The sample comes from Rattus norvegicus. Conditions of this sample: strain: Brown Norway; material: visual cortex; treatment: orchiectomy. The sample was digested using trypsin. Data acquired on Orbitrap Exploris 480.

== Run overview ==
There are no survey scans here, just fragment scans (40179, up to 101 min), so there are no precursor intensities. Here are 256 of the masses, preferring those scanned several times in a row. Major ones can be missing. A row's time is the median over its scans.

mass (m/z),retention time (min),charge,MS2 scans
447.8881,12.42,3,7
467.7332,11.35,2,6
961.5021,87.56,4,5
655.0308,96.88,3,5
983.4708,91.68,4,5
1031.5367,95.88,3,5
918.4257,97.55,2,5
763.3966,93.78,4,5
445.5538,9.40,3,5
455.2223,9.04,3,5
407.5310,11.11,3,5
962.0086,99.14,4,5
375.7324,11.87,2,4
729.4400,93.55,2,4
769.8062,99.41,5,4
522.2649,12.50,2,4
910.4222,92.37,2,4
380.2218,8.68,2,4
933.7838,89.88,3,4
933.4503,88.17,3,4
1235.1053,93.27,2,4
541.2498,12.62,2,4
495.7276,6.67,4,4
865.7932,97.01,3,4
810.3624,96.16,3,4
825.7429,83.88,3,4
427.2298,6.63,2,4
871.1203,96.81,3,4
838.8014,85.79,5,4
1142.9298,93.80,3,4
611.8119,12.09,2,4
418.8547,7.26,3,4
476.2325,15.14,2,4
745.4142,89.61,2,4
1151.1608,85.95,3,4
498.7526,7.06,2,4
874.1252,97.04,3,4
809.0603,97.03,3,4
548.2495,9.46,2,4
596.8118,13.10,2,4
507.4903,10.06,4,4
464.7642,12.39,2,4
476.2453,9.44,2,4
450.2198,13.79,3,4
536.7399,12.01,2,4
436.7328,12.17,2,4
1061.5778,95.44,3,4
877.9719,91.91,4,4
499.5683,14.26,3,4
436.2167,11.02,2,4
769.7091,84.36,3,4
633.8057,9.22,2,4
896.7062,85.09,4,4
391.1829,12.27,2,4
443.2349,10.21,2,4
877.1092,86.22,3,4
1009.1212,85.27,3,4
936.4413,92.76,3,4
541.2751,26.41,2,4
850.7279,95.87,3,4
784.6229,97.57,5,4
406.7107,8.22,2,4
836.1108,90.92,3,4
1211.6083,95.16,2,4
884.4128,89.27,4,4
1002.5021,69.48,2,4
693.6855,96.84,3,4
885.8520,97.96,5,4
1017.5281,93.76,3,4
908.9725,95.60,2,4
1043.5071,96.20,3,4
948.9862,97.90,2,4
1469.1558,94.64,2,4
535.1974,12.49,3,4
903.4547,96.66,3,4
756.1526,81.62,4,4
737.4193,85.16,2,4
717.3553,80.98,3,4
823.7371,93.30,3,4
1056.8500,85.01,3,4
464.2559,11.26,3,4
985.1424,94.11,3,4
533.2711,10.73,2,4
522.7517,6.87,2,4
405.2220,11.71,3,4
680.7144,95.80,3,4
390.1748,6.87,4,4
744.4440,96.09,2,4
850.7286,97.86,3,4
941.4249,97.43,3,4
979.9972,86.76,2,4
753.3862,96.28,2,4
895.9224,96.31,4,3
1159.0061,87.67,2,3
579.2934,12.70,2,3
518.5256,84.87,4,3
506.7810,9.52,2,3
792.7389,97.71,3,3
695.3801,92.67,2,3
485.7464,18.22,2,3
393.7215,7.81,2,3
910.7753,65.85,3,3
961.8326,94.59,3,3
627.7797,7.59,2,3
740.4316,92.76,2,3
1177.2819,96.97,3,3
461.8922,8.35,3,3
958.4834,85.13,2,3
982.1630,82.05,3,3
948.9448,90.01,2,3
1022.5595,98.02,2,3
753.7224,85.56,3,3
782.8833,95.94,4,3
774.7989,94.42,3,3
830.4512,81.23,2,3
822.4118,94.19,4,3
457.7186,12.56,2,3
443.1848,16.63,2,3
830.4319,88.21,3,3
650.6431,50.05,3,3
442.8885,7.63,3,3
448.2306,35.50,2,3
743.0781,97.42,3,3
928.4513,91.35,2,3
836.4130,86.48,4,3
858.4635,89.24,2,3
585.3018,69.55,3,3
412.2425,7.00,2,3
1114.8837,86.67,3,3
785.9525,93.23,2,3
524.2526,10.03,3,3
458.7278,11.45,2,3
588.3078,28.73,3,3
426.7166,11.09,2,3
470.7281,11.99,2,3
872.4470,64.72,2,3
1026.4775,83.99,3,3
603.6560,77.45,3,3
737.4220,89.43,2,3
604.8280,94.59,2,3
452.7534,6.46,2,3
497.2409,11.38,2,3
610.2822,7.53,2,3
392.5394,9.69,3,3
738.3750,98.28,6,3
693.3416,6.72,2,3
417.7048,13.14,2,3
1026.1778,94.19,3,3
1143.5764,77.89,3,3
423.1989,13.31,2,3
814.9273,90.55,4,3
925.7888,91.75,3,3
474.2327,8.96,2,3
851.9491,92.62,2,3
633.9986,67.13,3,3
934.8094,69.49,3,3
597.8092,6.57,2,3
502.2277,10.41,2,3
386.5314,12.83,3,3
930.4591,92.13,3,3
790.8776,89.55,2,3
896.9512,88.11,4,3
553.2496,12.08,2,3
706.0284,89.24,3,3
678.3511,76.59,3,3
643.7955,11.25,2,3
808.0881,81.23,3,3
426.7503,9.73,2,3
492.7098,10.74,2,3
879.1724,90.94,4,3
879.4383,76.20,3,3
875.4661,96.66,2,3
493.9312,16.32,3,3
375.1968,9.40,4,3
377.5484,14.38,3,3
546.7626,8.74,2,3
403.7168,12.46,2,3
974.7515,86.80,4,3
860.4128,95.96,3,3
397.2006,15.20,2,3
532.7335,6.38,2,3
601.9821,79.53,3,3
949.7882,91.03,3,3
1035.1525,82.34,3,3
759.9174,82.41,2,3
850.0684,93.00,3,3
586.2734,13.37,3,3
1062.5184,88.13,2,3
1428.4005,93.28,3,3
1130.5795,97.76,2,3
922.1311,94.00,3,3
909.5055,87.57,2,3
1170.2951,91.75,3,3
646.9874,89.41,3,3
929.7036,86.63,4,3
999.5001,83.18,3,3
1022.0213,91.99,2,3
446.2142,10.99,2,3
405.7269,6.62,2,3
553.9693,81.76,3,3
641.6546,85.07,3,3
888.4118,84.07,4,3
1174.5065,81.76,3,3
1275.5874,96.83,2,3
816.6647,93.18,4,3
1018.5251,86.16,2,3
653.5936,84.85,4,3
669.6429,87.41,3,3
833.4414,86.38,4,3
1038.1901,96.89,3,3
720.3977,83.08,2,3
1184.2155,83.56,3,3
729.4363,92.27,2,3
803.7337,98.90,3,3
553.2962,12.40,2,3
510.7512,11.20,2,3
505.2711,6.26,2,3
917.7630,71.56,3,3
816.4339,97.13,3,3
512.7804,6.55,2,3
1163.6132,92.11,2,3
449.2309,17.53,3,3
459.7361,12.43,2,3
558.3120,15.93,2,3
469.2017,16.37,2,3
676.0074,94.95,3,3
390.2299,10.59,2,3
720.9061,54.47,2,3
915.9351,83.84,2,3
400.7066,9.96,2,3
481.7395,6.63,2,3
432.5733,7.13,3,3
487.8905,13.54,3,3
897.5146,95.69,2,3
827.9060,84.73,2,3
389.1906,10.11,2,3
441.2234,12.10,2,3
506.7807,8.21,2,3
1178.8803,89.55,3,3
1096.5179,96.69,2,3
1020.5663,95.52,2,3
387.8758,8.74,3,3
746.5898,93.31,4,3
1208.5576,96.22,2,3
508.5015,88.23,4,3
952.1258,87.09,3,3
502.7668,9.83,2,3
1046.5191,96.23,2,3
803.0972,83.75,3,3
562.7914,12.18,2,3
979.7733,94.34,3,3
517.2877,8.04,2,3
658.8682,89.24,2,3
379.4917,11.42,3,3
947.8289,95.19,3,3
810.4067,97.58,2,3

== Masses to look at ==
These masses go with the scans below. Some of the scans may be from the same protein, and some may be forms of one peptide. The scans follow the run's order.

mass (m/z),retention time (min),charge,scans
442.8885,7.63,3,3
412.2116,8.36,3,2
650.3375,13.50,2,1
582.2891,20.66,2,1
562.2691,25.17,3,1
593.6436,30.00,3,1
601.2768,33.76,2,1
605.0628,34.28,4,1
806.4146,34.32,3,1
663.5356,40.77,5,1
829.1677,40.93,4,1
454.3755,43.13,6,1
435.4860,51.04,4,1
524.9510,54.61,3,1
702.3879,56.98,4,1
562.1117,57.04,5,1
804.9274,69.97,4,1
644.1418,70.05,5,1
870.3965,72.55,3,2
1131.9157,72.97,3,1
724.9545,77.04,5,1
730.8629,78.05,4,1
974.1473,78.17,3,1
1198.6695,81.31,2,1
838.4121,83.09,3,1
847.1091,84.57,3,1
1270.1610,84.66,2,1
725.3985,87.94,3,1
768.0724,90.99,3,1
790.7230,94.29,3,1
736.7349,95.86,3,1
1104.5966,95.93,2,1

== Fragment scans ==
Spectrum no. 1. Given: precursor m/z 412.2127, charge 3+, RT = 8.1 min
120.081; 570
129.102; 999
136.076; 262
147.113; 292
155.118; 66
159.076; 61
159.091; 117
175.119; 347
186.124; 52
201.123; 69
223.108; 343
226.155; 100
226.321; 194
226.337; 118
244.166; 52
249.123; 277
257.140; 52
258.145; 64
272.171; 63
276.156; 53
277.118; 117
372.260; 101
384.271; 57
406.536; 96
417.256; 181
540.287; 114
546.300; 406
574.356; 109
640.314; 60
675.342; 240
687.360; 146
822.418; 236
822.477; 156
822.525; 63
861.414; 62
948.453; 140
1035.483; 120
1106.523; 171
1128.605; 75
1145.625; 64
Ion assignments: 129.102 [y1-H2O], 147.113 [y1], 159.091 [immonium W], 258.145 [y2-H2O], 276.156 [y2], 406.536 [parent-NH3^3+], 675.342 [y5], 861.414 [y6], 948.453 [y7], 1035.483 [y8], 1106.523 [y9]
Top hit: KASSWNREEK
How sure: high

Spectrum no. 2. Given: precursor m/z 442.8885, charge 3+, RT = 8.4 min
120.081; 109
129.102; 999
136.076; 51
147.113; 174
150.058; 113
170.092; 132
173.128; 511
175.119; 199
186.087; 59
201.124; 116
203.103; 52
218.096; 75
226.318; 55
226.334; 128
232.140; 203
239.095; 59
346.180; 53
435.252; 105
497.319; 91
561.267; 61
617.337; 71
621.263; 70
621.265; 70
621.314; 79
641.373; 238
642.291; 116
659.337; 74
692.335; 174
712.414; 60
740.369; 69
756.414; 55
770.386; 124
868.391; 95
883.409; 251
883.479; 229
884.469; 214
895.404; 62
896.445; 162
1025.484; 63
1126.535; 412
Ion assignments: 173.128 [a2], 175.119 [y1], 186.087 [GGA internal], 201.124 [b2], 232.140 [y2], 896.445 [y9], 1025.484 [y10], 1126.535 [y11]
Top hit: TVTEGGAAHRDGR
How sure: high

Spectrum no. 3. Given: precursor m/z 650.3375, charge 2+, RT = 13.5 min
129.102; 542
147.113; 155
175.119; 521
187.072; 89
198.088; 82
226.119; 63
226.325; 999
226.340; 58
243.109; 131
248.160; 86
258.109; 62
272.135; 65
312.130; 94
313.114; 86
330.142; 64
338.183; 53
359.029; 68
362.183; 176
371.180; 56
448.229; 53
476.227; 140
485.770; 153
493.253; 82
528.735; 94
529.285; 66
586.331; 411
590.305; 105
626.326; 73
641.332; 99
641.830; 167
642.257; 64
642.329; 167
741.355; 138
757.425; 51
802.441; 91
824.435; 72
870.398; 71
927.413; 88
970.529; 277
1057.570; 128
Ion assignments: 129.102 [y1-H2O], 147.113 [y1], 226.119 [PAG internal], 243.109 [b2], 312.130 [b3-H2O], 313.114 [b3-NH3], 330.142 [b3], 485.770 [y9^2+], 529.285 [y10^2+], 641.332 [parent-H2O^2+], 641.830 [parent-NH3^2+], 642.329 [parent-NH3^2+ M+1], 802.441 [y7], 970.529 [y9], 1057.570 [y10]
Top hit: QNSPAGNKENIK
How sure: high

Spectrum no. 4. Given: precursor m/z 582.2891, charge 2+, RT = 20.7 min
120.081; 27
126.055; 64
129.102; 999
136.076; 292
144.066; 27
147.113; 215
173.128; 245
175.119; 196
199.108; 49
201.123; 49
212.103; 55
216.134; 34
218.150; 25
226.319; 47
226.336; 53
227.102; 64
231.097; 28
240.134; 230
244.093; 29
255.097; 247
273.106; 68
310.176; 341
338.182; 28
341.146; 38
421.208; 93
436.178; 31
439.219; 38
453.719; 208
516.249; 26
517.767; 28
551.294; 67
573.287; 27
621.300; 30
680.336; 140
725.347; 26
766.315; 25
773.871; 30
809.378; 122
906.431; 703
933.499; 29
Ion assignments: 120.081 [immonium F], 175.119 [y1], 240.134 [b2-H2O], 453.719 [y7^2+], 517.767 [y8^2+], 551.294 [y4], 573.287 [parent-H2O^2+], 680.336 [y5], 809.378 [y6], 906.431 [y7]
Top hit: EKPEEFQTR
How sure: very high

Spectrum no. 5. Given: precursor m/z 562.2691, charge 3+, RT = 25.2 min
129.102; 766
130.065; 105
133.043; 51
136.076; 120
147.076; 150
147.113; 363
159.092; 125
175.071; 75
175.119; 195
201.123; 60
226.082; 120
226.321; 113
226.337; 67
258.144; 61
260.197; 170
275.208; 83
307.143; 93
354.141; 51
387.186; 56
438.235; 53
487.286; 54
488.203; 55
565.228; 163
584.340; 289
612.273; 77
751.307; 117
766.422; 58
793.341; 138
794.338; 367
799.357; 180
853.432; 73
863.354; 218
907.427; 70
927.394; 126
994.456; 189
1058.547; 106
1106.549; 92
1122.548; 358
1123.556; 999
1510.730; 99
Ion assignments: 129.102 [y1-H2O], 147.076 [a2], 147.113 [y1], 159.092 [immonium W], 175.071 [b2], 275.208 [y2], 487.286 [y4], 584.340 [y5], 1510.730 [y12]
Top hit: SSPERNDWEPPDKK
How sure: high

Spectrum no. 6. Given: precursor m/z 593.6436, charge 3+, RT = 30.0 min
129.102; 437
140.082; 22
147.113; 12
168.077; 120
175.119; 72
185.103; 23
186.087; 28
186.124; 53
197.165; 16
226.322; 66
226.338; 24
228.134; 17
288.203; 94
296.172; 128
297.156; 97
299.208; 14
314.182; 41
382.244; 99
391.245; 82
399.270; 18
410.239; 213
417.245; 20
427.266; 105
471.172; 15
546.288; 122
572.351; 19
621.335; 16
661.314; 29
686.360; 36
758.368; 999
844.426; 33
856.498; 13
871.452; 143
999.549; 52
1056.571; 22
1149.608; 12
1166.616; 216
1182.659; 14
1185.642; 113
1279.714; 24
Ion assignments: 129.102 [y1-H2O], 147.113 [y1], 168.077 [b2-H2O], 186.087 [b2], 572.351 [y5], 856.498 [y8], 1182.659 [y12], 1279.714 [y13]
Top hit: QGEQGPPGATGNIATRPK
How sure: high

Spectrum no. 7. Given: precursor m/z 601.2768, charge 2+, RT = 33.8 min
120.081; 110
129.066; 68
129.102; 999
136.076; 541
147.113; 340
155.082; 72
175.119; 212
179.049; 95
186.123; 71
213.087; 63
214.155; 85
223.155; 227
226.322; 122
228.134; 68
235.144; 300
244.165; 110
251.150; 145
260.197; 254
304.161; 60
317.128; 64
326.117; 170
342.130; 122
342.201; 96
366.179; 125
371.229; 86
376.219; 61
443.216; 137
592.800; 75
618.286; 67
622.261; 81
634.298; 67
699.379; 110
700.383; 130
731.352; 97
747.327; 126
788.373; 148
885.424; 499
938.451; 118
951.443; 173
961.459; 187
Ion assignments: 175.119 [y1], 317.128 [b3], 366.179 [y7^2+], 443.216 [y9^2+], 634.298 [y6], 731.352 [y7], 788.373 [y8], 885.424 [y9]
Top hit: MGQPGPGSMPSR
How sure: high

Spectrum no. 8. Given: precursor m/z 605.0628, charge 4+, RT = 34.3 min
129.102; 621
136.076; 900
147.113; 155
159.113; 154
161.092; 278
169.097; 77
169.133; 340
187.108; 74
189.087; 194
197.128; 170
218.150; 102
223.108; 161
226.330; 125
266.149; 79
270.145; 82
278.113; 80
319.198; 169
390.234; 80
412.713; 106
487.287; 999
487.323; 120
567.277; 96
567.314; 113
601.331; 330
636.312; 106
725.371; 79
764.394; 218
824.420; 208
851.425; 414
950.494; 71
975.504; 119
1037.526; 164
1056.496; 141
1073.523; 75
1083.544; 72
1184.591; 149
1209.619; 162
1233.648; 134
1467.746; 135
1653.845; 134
Ion assignments: 129.102 [y1-H2O], 136.076 [immonium Y], 147.113 [y1], 161.092 [a2], 169.097 [PA internal], 169.133 [PV-CO internal], 187.108 [y4-NH3^2+], 189.087 [b2], 197.128 [PV internal], 218.150 [y2], 270.145 [PAT internal], 278.113 [YN internal], 319.198 [y3], 390.234 [y4], 487.287 [y5], 601.331 [y6], 636.312 [b6-H2O], 725.371 [b14-H2O^2+], 764.394 [y7], 851.425 [y8], 950.494 [y9], 1037.526 [y10], 1056.496 [b10], 1184.591 [b11], 1233.648 [y12], 1467.746 [b14], 1653.845 [b16]
Top hit: TSEAKHDSSLKPVSVSYNPATAK
How sure: very high

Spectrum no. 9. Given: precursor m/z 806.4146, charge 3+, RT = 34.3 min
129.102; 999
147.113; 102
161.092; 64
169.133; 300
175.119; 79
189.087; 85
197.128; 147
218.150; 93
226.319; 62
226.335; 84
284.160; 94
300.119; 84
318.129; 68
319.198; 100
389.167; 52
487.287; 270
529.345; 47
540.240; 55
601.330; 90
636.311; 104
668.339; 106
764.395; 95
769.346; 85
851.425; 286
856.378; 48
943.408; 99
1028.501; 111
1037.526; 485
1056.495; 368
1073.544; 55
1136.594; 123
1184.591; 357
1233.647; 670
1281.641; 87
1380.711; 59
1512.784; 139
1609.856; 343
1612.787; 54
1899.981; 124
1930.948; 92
The same neutral mass as scan 8, at another charge and at about the same time. The peaks in common include scan 8's y2, y3, y5, y6, y7, y8, y10 and y12.
Ion assignments: 129.102 [y1-H2O], 147.113 [y1], 161.092 [a2], 169.133 [PV-CO internal], 189.087 [b2], 197.128 [PV internal], 218.150 [y2], 284.160 [PVS internal], 300.119 [b3-H2O], 318.129 [b3], 319.198 [y3], 389.167 [b4], 487.287 [y5], 601.330 [y6], 636.311 [b6-H2O], 764.395 [y7], 769.346 [b7], 851.425 [y8], 856.378 [b8], 943.408 [b9], 1028.501 [a10], 1037.526 [y10], 1056.495 [b10], 1136.594 [y11], 1184.591 [b11], 1233.647 [y12], 1281.641 [b12], 1380.711 [b13], 1930.948 [b18]
Top hit: TSEAKHDSSLKPVSVSYNPATAK
How sure: very high

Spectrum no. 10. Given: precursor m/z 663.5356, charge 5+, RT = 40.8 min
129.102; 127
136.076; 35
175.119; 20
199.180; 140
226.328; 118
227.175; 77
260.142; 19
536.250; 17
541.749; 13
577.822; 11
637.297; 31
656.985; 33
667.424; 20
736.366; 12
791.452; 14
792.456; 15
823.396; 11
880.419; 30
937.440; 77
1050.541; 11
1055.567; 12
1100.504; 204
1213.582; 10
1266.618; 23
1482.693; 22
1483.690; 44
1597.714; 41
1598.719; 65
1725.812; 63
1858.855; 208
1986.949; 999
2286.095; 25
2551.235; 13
Ion assignments: 175.119 [y1], 2286.095 [y22], 2551.235 [y25]
Top hit: VFQPPPPPPAPSGDAATEKDRGPGGQQPPQHR
How sure: low
Another precursor seems to contribute: IIYGGSVTGATC(cam)K, charge 2, m/z 663.84; its peaks: 227.175 [b2], 536.250 [y5], 637.297 [y6], 736.366 [y7], 823.396 [y8], 880.419 [y9], 937.440 [y10], 1100.504 [y11], 1213.582 [y12]

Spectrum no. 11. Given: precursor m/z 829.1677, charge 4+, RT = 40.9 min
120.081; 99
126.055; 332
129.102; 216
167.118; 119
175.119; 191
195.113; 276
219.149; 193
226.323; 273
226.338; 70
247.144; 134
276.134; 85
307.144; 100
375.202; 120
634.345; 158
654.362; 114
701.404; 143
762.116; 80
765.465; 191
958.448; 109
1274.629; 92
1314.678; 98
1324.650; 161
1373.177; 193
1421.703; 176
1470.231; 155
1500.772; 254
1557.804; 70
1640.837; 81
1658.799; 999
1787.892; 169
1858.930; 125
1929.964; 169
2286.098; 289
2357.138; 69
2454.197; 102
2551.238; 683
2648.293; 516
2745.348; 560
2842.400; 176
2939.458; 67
Ion assignments: 120.081 [immonium F], 167.118 [PP-CO internal], 175.119 [y1], 195.113 [PP internal], 219.149 [a2], 247.144 [b2], 276.134 [FQ internal], 375.202 [b3], 634.345 [y5], 1314.678 [y12], 1324.650 [y26^2+], 1373.177 [y27^2+], 1421.703 [y28^2+], 1470.231 [y29^2+], 1557.804 [y14], 1787.892 [y16], 1858.930 [y17], 1929.964 [y18], 2286.098 [y22], 2357.138 [y23], 2454.197 [y24], 2551.238 [y25], 2648.293 [y26], 2745.348 [y27], 2842.400 [y28], 2939.458 [y29]
Top hit: VFQPPPPPPAPSGDAATEKDRGPGGQQPPQHR
How sure: very high

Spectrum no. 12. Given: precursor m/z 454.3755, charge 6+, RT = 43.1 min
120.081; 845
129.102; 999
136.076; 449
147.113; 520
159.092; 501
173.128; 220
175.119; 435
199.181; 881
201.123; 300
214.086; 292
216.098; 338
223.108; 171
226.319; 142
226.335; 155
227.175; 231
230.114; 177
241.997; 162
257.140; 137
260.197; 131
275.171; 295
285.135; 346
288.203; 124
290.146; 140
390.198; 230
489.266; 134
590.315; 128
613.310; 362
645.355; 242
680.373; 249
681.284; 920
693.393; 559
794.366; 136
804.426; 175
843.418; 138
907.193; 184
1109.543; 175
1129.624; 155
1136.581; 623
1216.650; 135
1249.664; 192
Ion assignments: 120.081 [immonium F], 129.102 [y1-H2O], 147.113 [y1], 159.092 [immonium W], 201.123 [y2-NH3], 275.171 [y3], 390.198 [y4], 489.266 [y5], 590.315 [y6]
Top hit: LTQFHFHWGNSNDHGSEHTVDGAK
How sure: low

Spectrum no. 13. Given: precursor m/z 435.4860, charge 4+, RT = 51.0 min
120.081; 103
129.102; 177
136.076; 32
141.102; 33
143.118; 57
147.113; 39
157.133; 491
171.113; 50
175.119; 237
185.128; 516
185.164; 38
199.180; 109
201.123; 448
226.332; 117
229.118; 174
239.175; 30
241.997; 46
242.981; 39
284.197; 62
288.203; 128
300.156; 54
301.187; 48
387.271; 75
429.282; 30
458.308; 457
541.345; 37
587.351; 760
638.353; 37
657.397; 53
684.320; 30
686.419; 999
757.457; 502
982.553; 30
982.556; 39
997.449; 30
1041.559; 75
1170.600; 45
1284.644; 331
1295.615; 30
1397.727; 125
Ion assignments: 136.076 [immonium Y], 175.119 [y1], 201.123 [a2], 229.118 [b2], 288.203 [y2], 1041.559 [y8], 1170.600 [y9], 1284.644 [y10], 1397.727 [y11]
Top hit: DLLINEHRYPAEIR
How sure: very high
Another precursor seems to contribute: VEGEIKVPEVDIKGPK, charge 4, m/z 435.00; its peaks: 147.113 [y1], 301.187 [y3], 429.282 [y4], 657.397 [y6], 982.556 [y9]

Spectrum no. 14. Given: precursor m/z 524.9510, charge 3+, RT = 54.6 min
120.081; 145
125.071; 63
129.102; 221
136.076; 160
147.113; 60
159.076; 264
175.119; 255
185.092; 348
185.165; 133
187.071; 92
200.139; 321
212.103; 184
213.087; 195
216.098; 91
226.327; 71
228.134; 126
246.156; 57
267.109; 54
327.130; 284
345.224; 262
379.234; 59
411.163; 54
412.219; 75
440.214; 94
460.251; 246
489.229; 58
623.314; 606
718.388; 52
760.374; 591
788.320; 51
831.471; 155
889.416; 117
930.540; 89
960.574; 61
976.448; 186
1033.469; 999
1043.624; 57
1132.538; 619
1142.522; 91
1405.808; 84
Ion assignments: 129.102 [y1-H2O], 147.113 [y1], 159.076 [a2], 187.071 [b2], 718.388 [y5], 831.471 [y6], 930.540 [y7], 1043.624 [y8]
Top hit: DAQSQLVLQEWKK
How sure: high

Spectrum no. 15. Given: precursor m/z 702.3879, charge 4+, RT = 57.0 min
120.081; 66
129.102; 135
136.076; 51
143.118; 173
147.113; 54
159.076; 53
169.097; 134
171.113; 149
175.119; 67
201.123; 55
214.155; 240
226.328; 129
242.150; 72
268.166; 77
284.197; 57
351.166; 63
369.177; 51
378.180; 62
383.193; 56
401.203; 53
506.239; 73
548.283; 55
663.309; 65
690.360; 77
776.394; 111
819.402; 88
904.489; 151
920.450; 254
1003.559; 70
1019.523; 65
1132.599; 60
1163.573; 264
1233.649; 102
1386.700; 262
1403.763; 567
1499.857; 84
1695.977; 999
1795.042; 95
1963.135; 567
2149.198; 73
Ion assignments: 143.118 [a2], 171.113 [b2], 175.119 [y1], 268.166 [PAV internal], 284.197 [b3], 1403.763 [parent^2+], 1499.857 [y13], 1695.977 [y15], 1795.042 [y16], 1963.135 [y18], 2149.198 [y20]
Top hit: GLLSSAEGEPAVPVLSNHRPPQPLKGR
How sure: high

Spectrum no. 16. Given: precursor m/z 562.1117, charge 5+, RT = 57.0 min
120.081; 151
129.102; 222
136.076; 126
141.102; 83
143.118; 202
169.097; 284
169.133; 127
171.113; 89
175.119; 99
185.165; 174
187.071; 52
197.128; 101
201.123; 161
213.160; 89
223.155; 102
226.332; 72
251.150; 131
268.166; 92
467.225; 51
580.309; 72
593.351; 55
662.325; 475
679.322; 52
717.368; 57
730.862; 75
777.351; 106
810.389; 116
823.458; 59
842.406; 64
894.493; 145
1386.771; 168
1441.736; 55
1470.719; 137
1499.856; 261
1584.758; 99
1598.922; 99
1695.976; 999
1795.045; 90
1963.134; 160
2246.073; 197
Same neutral mass as scan 15, in a different charge state and at about the same time. Recurring here: scan 15's b2, y1, y13, y15, y16 and y18.
Ion assignments: 143.118 [a2], 171.113 [b2], 175.119 [y1], 268.166 [PAV internal], 593.351 [y10^2+], 1386.771 [y12], 1499.856 [y13], 1598.922 [y14], 1695.976 [y15], 1795.045 [y16], 1963.134 [y18]
Top hit: GLLSSAEGEPAVPVLSNHRPPQPLKGR
How sure: high

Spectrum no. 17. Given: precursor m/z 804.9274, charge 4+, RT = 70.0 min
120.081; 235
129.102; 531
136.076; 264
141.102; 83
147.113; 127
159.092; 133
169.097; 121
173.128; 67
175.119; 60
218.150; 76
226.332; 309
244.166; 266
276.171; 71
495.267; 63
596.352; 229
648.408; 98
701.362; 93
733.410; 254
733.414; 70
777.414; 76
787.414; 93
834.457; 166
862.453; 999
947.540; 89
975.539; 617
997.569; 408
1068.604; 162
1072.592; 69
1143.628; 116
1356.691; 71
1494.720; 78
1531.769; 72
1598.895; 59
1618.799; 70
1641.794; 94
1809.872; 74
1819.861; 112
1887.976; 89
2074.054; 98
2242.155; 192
Ion assignments: 120.081 [immonium F], 129.102 [y1-H2O], 141.102 [PA-CO internal], 147.113 [y1], 159.092 [immonium W], 169.097 [PA internal], 218.150 [y2], 276.171 [FK internal], 596.352 [b5], 733.410 [b6], 834.457 [y16-H2O^2+], 862.453 [b7], 947.540 [a8], 975.539 [b8], 997.569 [y9], 1068.604 [y10], 1072.592 [b9], 1143.628 [b10], 1531.769 [b13], 1598.895 [y15], 1618.799 [b14], 1887.976 [y18], 2074.054 [y19], 2242.155 [y21]
Top hit: RTPLQHELPAWSDSPSAFKAPLLQEAQAK
How sure: high

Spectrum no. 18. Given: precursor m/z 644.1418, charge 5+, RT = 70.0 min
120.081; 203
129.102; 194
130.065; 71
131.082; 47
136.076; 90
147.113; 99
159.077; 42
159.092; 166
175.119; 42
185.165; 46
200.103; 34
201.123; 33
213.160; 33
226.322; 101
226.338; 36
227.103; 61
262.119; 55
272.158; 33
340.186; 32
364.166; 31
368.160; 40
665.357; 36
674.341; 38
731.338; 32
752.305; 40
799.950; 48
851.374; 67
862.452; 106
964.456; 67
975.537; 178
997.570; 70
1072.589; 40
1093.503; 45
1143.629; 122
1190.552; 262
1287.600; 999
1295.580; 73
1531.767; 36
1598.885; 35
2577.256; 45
The same neutral mass as scan 17, in a different charge state and at about the same time. The peaks in common include that scan's b7, b8, b9, b10, b13, y1, y9 and y15.
Ion assignments: 120.081 [immonium F], 129.102 [y1-H2O], 147.113 [y1], 159.092 [immonium W], 201.123 [y2-NH3], 340.186 [ELP internal], 665.357 [b11^2+], 674.341 [y6], 799.950 [y15^2+], 862.452 [b7], 975.537 [b8], 997.570 [y9], 1072.589 [b9], 1143.629 [b10], 1531.767 [b13], 1598.885 [y15]
Top hit: RTPLQHELPAWSDSPSAFKAPLLQEAQAK
How sure: high

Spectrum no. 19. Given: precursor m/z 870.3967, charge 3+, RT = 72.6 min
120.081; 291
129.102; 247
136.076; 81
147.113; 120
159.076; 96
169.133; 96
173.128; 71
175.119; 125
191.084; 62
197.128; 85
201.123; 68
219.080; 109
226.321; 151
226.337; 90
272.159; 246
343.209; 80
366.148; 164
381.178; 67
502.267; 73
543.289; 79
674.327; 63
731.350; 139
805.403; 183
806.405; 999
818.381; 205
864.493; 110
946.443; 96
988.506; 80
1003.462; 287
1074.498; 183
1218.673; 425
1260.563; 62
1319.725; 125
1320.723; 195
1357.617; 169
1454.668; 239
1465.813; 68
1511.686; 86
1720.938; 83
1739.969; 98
Ion assignments: 120.081 [immonium F], 175.119 [y1], 191.084 [a2], 219.080 [b2], 343.209 [y3], 366.148 [b3], 381.178 [PPGE internal], 543.289 [y5], 674.327 [y6], 731.350 [y7], 818.381 [y8], 946.443 [y10], 1003.462 [y11], 1074.498 [y12], 1260.563 [y14], 1357.617 [y15], 1454.668 [y16], 1511.686 [y17]
Top hit: SMFLQMGTTTGPPGEAGGASGMAEAPR
How sure: very high

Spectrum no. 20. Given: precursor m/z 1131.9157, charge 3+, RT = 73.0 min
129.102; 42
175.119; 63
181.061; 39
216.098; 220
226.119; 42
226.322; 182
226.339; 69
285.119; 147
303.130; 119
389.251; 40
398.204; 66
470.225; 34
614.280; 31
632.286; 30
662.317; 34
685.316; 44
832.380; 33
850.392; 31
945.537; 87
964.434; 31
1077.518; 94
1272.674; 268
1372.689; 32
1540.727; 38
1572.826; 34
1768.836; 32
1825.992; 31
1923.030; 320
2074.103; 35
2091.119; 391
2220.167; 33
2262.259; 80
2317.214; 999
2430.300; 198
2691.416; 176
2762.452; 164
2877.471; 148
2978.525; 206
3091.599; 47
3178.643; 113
Ion assignments: nothing assigned
Top hit: no confident match

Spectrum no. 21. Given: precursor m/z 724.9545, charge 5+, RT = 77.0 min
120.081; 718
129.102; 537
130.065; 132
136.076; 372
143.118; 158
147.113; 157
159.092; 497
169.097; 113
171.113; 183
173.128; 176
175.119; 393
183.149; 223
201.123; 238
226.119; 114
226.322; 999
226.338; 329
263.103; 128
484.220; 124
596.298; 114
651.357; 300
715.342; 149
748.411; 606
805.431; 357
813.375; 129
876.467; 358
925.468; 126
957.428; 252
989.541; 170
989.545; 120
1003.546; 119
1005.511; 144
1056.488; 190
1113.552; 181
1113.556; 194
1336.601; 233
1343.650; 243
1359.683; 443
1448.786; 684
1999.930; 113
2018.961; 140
Ion assignments: 120.081 [immonium F], 159.092 [immonium W], 169.097 [PA internal], 173.128 [a2], 175.119 [y1], 201.123 [b2], 226.119 [AGP internal], 484.220 [PAWE internal], 596.298 [y10^2+], 651.357 [y5], 715.342 [b6], 748.411 [y6], 805.431 [y7], 876.467 [y8], 1005.511 [y9], 1359.683 [y12], 1999.930 [b18-H2O]
Top hit: LSEFHTPEDSQSFKPLSSPFPAWEAGPPELHR
How sure: high

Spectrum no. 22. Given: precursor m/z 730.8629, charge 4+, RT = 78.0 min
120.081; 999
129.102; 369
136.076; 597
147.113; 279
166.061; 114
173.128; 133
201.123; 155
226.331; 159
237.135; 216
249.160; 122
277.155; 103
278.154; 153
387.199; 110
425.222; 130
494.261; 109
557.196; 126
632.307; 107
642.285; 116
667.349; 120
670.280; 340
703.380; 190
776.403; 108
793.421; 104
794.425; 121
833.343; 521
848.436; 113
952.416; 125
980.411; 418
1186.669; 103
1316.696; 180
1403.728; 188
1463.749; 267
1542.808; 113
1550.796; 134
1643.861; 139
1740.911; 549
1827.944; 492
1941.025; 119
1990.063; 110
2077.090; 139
Ion assignments: 120.081 [immonium F], 129.102 [y1-H2O], 136.076 [immonium Y], 147.113 [y1], 173.128 [IS-CO internal], 201.123 [IS internal], 237.135 [b2], 249.160 [LY-CO internal], 277.155 [LY internal], 278.154 [y2], 425.222 [y3], 557.196 [b4], 642.285 [a5], 667.349 [y5], 670.280 [b5], 833.343 [b6], 952.416 [a7], 980.411 [b7], 1542.808 [y13], 1643.861 [y14], 1740.911 [y15], 1827.944 [y16], 1941.025 [y17]
Top hit: VHC(cam)C(cam)LYFISPTGHSLRPLDLEFMK
How sure: very high

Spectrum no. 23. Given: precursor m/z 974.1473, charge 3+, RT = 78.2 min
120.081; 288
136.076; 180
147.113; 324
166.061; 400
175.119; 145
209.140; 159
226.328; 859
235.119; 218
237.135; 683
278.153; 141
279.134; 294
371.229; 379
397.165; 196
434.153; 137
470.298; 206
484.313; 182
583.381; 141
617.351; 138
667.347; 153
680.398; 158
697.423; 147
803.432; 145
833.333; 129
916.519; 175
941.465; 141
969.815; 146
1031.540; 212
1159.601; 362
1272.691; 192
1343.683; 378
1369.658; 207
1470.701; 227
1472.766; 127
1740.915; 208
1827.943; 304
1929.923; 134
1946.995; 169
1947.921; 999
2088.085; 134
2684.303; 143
Same neutral mass as scan 22, in a different charge state and at about the same time. The peaks in common include scan 22's b2, y1, y2, y5, y15 and y16.
Ion assignments: 120.081 [immonium F], 136.076 [immonium Y], 147.113 [y1], 209.140 [a2], 237.135 [b2], 278.153 [y2], 397.165 [b3], 434.153 [C(cam)C(cam)L internal], 667.347 [y5], 1740.915 [y15], 1827.943 [y16], 2088.085 [y18], 2684.303 [y22]
Top hit: VHC(cam)C(cam)LYFISPTGHSLRPLDLEFMK
How sure: high

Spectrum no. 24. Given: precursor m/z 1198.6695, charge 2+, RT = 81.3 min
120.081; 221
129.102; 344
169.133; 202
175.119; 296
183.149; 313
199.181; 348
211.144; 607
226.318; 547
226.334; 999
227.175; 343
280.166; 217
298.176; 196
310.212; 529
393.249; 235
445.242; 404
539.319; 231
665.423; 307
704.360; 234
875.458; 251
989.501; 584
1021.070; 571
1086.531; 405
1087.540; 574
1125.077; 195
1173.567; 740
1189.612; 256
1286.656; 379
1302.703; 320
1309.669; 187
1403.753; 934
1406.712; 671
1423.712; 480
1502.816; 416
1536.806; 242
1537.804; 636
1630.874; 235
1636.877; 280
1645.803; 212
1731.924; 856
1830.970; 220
Ion assignments: 129.102 [y1-H2O], 199.181 [a2], 227.175 [b2], 310.212 [PLV internal], 445.242 [y5], 539.319 [PLVTQ internal], 665.423 [b6], 875.458 [y9], 989.501 [y10], 1021.070 [y20^2+], 1302.703 [y13], 1403.753 [y14], 1502.816 [y15], 1630.874 [y16], 1731.924 [y17]
Top hit: LLEPLVTQVTTLVNTSNKGPSGK
How sure: very high

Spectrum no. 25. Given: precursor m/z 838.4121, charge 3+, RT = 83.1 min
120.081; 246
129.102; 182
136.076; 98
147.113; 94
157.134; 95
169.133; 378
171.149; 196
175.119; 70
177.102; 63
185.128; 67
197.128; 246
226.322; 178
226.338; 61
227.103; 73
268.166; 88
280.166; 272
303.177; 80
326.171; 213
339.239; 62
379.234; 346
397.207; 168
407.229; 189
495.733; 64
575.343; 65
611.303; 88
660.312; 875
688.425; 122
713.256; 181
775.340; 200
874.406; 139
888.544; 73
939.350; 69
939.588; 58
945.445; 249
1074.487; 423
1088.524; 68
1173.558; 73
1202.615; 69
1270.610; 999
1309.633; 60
Ion assignments: nothing assigned
Top hit: unknown

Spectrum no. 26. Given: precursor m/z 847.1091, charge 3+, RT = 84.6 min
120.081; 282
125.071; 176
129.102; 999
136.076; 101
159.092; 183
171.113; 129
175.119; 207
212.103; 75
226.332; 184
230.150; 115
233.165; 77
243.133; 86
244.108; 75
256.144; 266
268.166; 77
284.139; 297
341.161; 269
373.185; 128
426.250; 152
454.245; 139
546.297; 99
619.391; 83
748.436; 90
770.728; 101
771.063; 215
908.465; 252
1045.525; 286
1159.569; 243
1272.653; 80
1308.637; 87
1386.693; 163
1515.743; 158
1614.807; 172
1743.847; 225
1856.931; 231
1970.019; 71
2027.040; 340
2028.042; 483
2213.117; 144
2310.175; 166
Ion assignments: 120.081 [immonium F], 159.092 [immonium W], 171.113 [GI internal], 175.119 [y1], 230.150 [b2], 243.133 [IE internal], 244.108 [WG internal], 256.144 [PW-CO internal], 284.139 [PW internal], 341.161 [PWG internal], 454.245 [PWGI internal], 619.391 [y5], 748.436 [y6], 770.728 [y19^3+], 771.063 [y19^3+ M+1], 908.465 [y7], 1045.525 [y8], 1159.569 [y9], 1272.653 [y10], 1386.693 [y11], 1515.743 [y12], 1614.807 [y13], 1743.847 [y14], 1856.931 [y15], 1970.019 [y16], 2027.040 [y17], 2028.042 [y17 M+1], 2213.117 [y18], 2310.175 [y19]
Top hit: KTPWGIIEVENLNHC(cam)EFALLR
How sure: very high

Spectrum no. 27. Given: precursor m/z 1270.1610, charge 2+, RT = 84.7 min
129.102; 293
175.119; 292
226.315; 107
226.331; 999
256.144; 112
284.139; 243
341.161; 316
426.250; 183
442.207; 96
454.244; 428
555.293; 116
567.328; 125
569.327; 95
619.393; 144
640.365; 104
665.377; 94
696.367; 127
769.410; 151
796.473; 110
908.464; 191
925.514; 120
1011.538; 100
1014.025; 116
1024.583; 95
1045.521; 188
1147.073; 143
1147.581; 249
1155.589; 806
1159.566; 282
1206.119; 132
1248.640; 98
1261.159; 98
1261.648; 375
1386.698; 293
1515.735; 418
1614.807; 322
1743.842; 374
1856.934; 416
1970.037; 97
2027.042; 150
Same neutral mass as scan 26, at another charge and at about the same time. Recurring here: scan 26's y9, y11, y12, y13, y14, y15, y16 and y17.
Ion assignments: 175.119 [y1], 256.144 [PW-CO internal], 284.139 [PW internal], 341.161 [PWG internal], 442.207 [TPWG internal], 454.244 [PWGI internal], 567.328 [PWGII internal], 619.393 [y5], 665.377 [b6-H2O], 696.367 [PWGIIE internal], 796.473 [b7], 908.464 [y7], 925.514 [b8], 1014.025 [y17^2+], 1024.583 [b9], 1045.521 [y8], 1147.073 [y19-NH3^2+], 1147.581 [y19-NH3^2+ M+1], 1155.589 [y19^2+], 1159.566 [y9], 1206.119 [y20^2+], 1261.159 [parent-H2O^2+], 1261.648 [parent-NH3^2+], 1386.698 [y11], 1515.735 [y12], 1614.807 [y13], 1743.842 [y14], 1856.934 [y15], 1970.037 [y16], 2027.042 [y17]
Top hit: KTPWGIIEVENLNHC(cam)EFALLR
How sure: very high

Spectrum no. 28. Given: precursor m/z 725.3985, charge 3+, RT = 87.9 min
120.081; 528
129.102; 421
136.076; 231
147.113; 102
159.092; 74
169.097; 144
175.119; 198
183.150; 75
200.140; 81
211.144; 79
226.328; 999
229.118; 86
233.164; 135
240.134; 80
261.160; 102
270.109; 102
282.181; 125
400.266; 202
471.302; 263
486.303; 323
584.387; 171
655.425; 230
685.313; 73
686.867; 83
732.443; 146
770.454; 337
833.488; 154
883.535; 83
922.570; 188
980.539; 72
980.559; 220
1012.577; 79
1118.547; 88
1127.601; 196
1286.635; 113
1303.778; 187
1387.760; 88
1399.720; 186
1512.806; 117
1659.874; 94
Ion assignments: 120.081 [immonium F], 169.097 [b2-H2O], 175.119 [y1], 270.109 [PGD internal], 486.303 [y4], 732.443 [y6], 833.488 [y7], 980.559 [y8], 1303.778 [y11]
Top hit: VSPGDSEAKPLIFTFVPTLR
How sure: high

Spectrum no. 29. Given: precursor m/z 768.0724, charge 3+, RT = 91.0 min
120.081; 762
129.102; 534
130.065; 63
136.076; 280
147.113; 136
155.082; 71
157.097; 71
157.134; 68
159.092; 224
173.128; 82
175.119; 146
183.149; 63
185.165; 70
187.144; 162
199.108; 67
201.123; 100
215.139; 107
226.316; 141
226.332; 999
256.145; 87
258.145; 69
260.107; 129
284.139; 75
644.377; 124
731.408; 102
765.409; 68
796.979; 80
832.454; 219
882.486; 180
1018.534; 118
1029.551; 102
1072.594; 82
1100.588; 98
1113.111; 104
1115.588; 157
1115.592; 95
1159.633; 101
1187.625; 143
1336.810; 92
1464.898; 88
Ion assignments: 120.081 [immonium F], 129.102 [y1-H2O], 147.113 [y1], 159.092 [immonium W], 644.377 [y5], 731.408 [y6], 832.454 [y7], 882.486 [b8], 1018.534 [y8], 1029.551 [b9], 1072.594 [a10], 1100.588 [b10], 1115.588 [y9], 1159.633 [a11], 1187.625 [b11]
Top hit: MSPRPISLFASPWTSPTWLK
How sure: high

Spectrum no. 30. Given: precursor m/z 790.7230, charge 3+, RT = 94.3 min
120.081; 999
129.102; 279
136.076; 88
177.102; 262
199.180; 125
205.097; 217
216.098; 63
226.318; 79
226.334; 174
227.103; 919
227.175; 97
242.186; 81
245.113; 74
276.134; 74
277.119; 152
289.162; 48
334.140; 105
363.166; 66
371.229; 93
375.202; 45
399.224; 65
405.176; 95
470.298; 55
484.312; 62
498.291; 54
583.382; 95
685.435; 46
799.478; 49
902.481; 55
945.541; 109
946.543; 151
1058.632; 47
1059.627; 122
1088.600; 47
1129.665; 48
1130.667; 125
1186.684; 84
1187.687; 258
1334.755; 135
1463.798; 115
Ion assignments: 120.081 [immonium F], 136.076 [immonium Y], 199.180 [a2], 227.175 [b2], 289.162 [y3], 902.481 [y8], 1088.600 [y10]
Top hit: LLLAGYDDFNC(cam)SVWDALKGGR
How sure: low
Another precursor seems to contribute: LKEIVTNFLAGFEP, charge 2, m/z 789.43; its peaks: 242.186 [b2], 245.113 [y2], 371.229 [b3], 484.312 [b4], 583.382 [b5], 945.541 [b8], 1129.665 [b10], 1186.684 [b11]

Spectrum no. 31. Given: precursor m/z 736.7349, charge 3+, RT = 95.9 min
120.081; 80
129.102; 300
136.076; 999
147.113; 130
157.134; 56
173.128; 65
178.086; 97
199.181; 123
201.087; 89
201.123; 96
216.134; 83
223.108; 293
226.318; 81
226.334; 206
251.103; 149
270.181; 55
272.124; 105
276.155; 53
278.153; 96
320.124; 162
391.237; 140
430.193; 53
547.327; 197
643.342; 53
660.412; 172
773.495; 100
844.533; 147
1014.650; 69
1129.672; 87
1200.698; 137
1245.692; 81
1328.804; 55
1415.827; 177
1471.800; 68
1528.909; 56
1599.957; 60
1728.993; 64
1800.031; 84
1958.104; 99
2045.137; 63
Ion assignments: 129.102 [y1-H2O], 136.076 [immonium Y], 147.113 [y1], 173.128 [IS-CO internal], 201.087 [AE internal], 201.123 [IS internal], 216.134 [SK internal], 223.108 [a2], 251.103 [b2], 270.181 [IGV internal], 272.124 [AAE internal], 278.153 [y2], 320.124 [b3-H2O], 391.237 [y3], 547.327 [y5], 660.412 [y6], 773.495 [y7], 844.533 [y8], 1129.672 [y11], 1200.698 [y12], 1328.804 [y13], 1415.827 [y14], 1528.909 [y15], 1599.957 [y16], 1728.993 [y17], 1800.031 [y18], 1958.104 [y20], 2045.137 [y21]
Top hit: YSSAAEAISKADGLAIIGVLMK
How sure: very high

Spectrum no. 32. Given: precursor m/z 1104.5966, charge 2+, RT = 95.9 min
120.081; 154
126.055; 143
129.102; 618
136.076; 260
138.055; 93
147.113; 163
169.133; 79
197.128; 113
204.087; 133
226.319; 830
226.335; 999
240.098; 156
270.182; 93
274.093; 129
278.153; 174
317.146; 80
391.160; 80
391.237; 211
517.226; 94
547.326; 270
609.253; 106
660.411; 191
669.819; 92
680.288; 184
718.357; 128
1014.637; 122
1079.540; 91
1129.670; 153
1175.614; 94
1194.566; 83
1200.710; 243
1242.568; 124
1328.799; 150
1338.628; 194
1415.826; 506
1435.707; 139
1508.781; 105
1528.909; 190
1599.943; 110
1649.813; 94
The same neutral mass as scan 31, in a different charge state and at about the same time. The peaks in common include scan 31's y5, y6, y11, y12, y13, y14, y15 and y16.
Ion assignments: 129.102 [y1-H2O], 136.076 [immonium Y], 147.113 [y1], 270.182 [IGV internal], 278.153 [y2], 317.146 [SSAA internal], 391.160 [b4-H2O], 391.237 [y3], 547.326 [y5], 609.253 [b6], 660.411 [y6], 680.288 [b7], 718.357 [b15^2+], 1014.637 [y10], 1079.540 [b11], 1129.670 [y11], 1194.566 [b12], 1200.710 [y12], 1328.799 [y13], 1415.826 [y14], 1435.707 [b15], 1528.909 [y15], 1599.943 [y16]
Top hit: YSSAAEAISKADGLAIIGVLMK
How sure: very high

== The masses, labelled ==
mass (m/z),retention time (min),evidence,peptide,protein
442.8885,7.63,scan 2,TVTEGGAAHRDGR,Ppp1r9b
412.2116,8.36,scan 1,KASSWNREEK,Septin3
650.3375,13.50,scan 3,QNSPAGNKENIK,Atxn2
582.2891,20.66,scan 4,EKPEEFQTR,Ctnna2
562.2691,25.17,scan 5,SSPERNDWEPPDKK,Sorbs1
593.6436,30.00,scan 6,QGEQGPPGATGNIATRPK,Mlip
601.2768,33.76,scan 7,MGQPGPGSMPSR,Atxn2
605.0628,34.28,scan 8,TSEAKHDSSLKPVSVSYNPATAK,Ca1
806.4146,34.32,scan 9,TSEAKHDSSLKPVSVSYNPATAK,Ca1
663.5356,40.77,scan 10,VFQPPPPPPAPSGDAATEKDRGPGGQQPPQHR (uncertain),"Ppp1r9b, if the peptide is right"
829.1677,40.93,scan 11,VFQPPPPPPAPSGDAATEKDRGPGGQQPPQHR,Ppp1r9b
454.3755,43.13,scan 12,LTQFHFHWGNSNDHGSEHTVDGAK (uncertain),"Ca1, if the peptide is right"
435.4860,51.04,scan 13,DLLINEHRYPAEIR,Nt5dc3
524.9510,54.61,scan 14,DAQSQLVLQEWKK,Nt5dc3
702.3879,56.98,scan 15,GLLSSAEGEPAVPVLSNHRPPQPLKGR,Ca1
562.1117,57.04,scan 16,GLLSSAEGEPAVPVLSNHRPPQPLKGR,Ca1
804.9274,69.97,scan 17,RTPLQHELPAWSDSPSAFKAPLLQEAQAK,Nt5dc3
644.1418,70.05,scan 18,RTPLQHELPAWSDSPSAFKAPLLQEAQAK,Nt5dc3
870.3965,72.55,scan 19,SMFLQMGTTTGPPGEAGGASGMAEAPR,Ppp1r9b
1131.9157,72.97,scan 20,no label,-
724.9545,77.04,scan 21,LSEFHTPEDSQSFKPLSSPFPAWEAGPPELHR,Sorbs1
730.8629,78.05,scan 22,VHC(cam)C(cam)LYFISPTGHSLRPLDLEFMK,Septin3
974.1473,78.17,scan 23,VHC(cam)C(cam)LYFISPTGHSLRPLDLEFMK,Septin3
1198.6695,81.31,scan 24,LLEPLVTQVTTLVNTSNKGPSGK,Ctnna2
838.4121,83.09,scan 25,no label,-
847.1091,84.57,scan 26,KTPWGIIEVENLNHC(cam)EFALLR,Septin3
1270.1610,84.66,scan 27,KTPWGIIEVENLNHC(cam)EFALLR,Septin3
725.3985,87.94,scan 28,VSPGDSEAKPLIFTFVPTLR,Mlip
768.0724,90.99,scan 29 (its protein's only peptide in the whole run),MSPRPISLFASPWTSPTWLK,Gba1 (rests on one peptide)
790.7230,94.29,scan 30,LLLAGYDDFNC(cam)SVWDALKGGR (uncertain),"Gnb4, if the peptide is right"
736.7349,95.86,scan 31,YSSAAEAISKADGLAIIGVLMK,Ca1
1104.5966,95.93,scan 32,YSSAAEAISKADGLAIIGVLMK,Ca1

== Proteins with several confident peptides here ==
- Scans 1, 22, 23, 26 and 27: 3 peptides of Neuronal-specific septin-3 (Septin3, Q9WU34). These scans cover residues 89-98, 171-194 and 281-301 of its 358 residues.
- Scans 2, 11 and 19: 3 peptides of Neurabin-2 (Ppp1r9b, O35274). These scans cover residues 59-85, 250-281 and 530-542 of its 817 residues. Scan 10 may belong here too.
- Scans 3 and 7: 2 peptides of Ataxin 2 (Atxn2, A0A8I5ZRB2). These scans cover residues 617-628 and 857-868 of its 1417 residues.
- Scans 4 and 24: 2 peptides of Catenin alpha-2 (Ctnna2, A0ABK0LFY4). These scans cover residues 40-62 and 933-941 of its 966 residues.
- Scans 5 and 21: 2 peptides of Sorbin and SH3 domain containing 1 (Sorbs1, A0A8I6AFH7). These scans cover residues 718-731 and 1369-1400 of its 1514 residues.
- Scans 6 and 28: 2 peptides of Muscular LMNA-interacting protein (Mlip, A0A096MK47). These scans cover residues 16-35 and 139-156 of its 966 residues.
- Scans 8, 9, 15, 16, 31 and 32: 3 peptides of Carbonic anhydrase 1 (Ca1, B0BNN3). These scans cover residues 36-58, 129-150 and 229-255 of its 261 residues. Scan 12 may belong here too.
- Scans 13, 14, 17 and 18: 3 peptides of 5'-nucleotidase domain containing 3 (Nt5dc3, D3ZAI6). These scans cover residues 122-135, 445-457 and 518-546 of its 546 residues.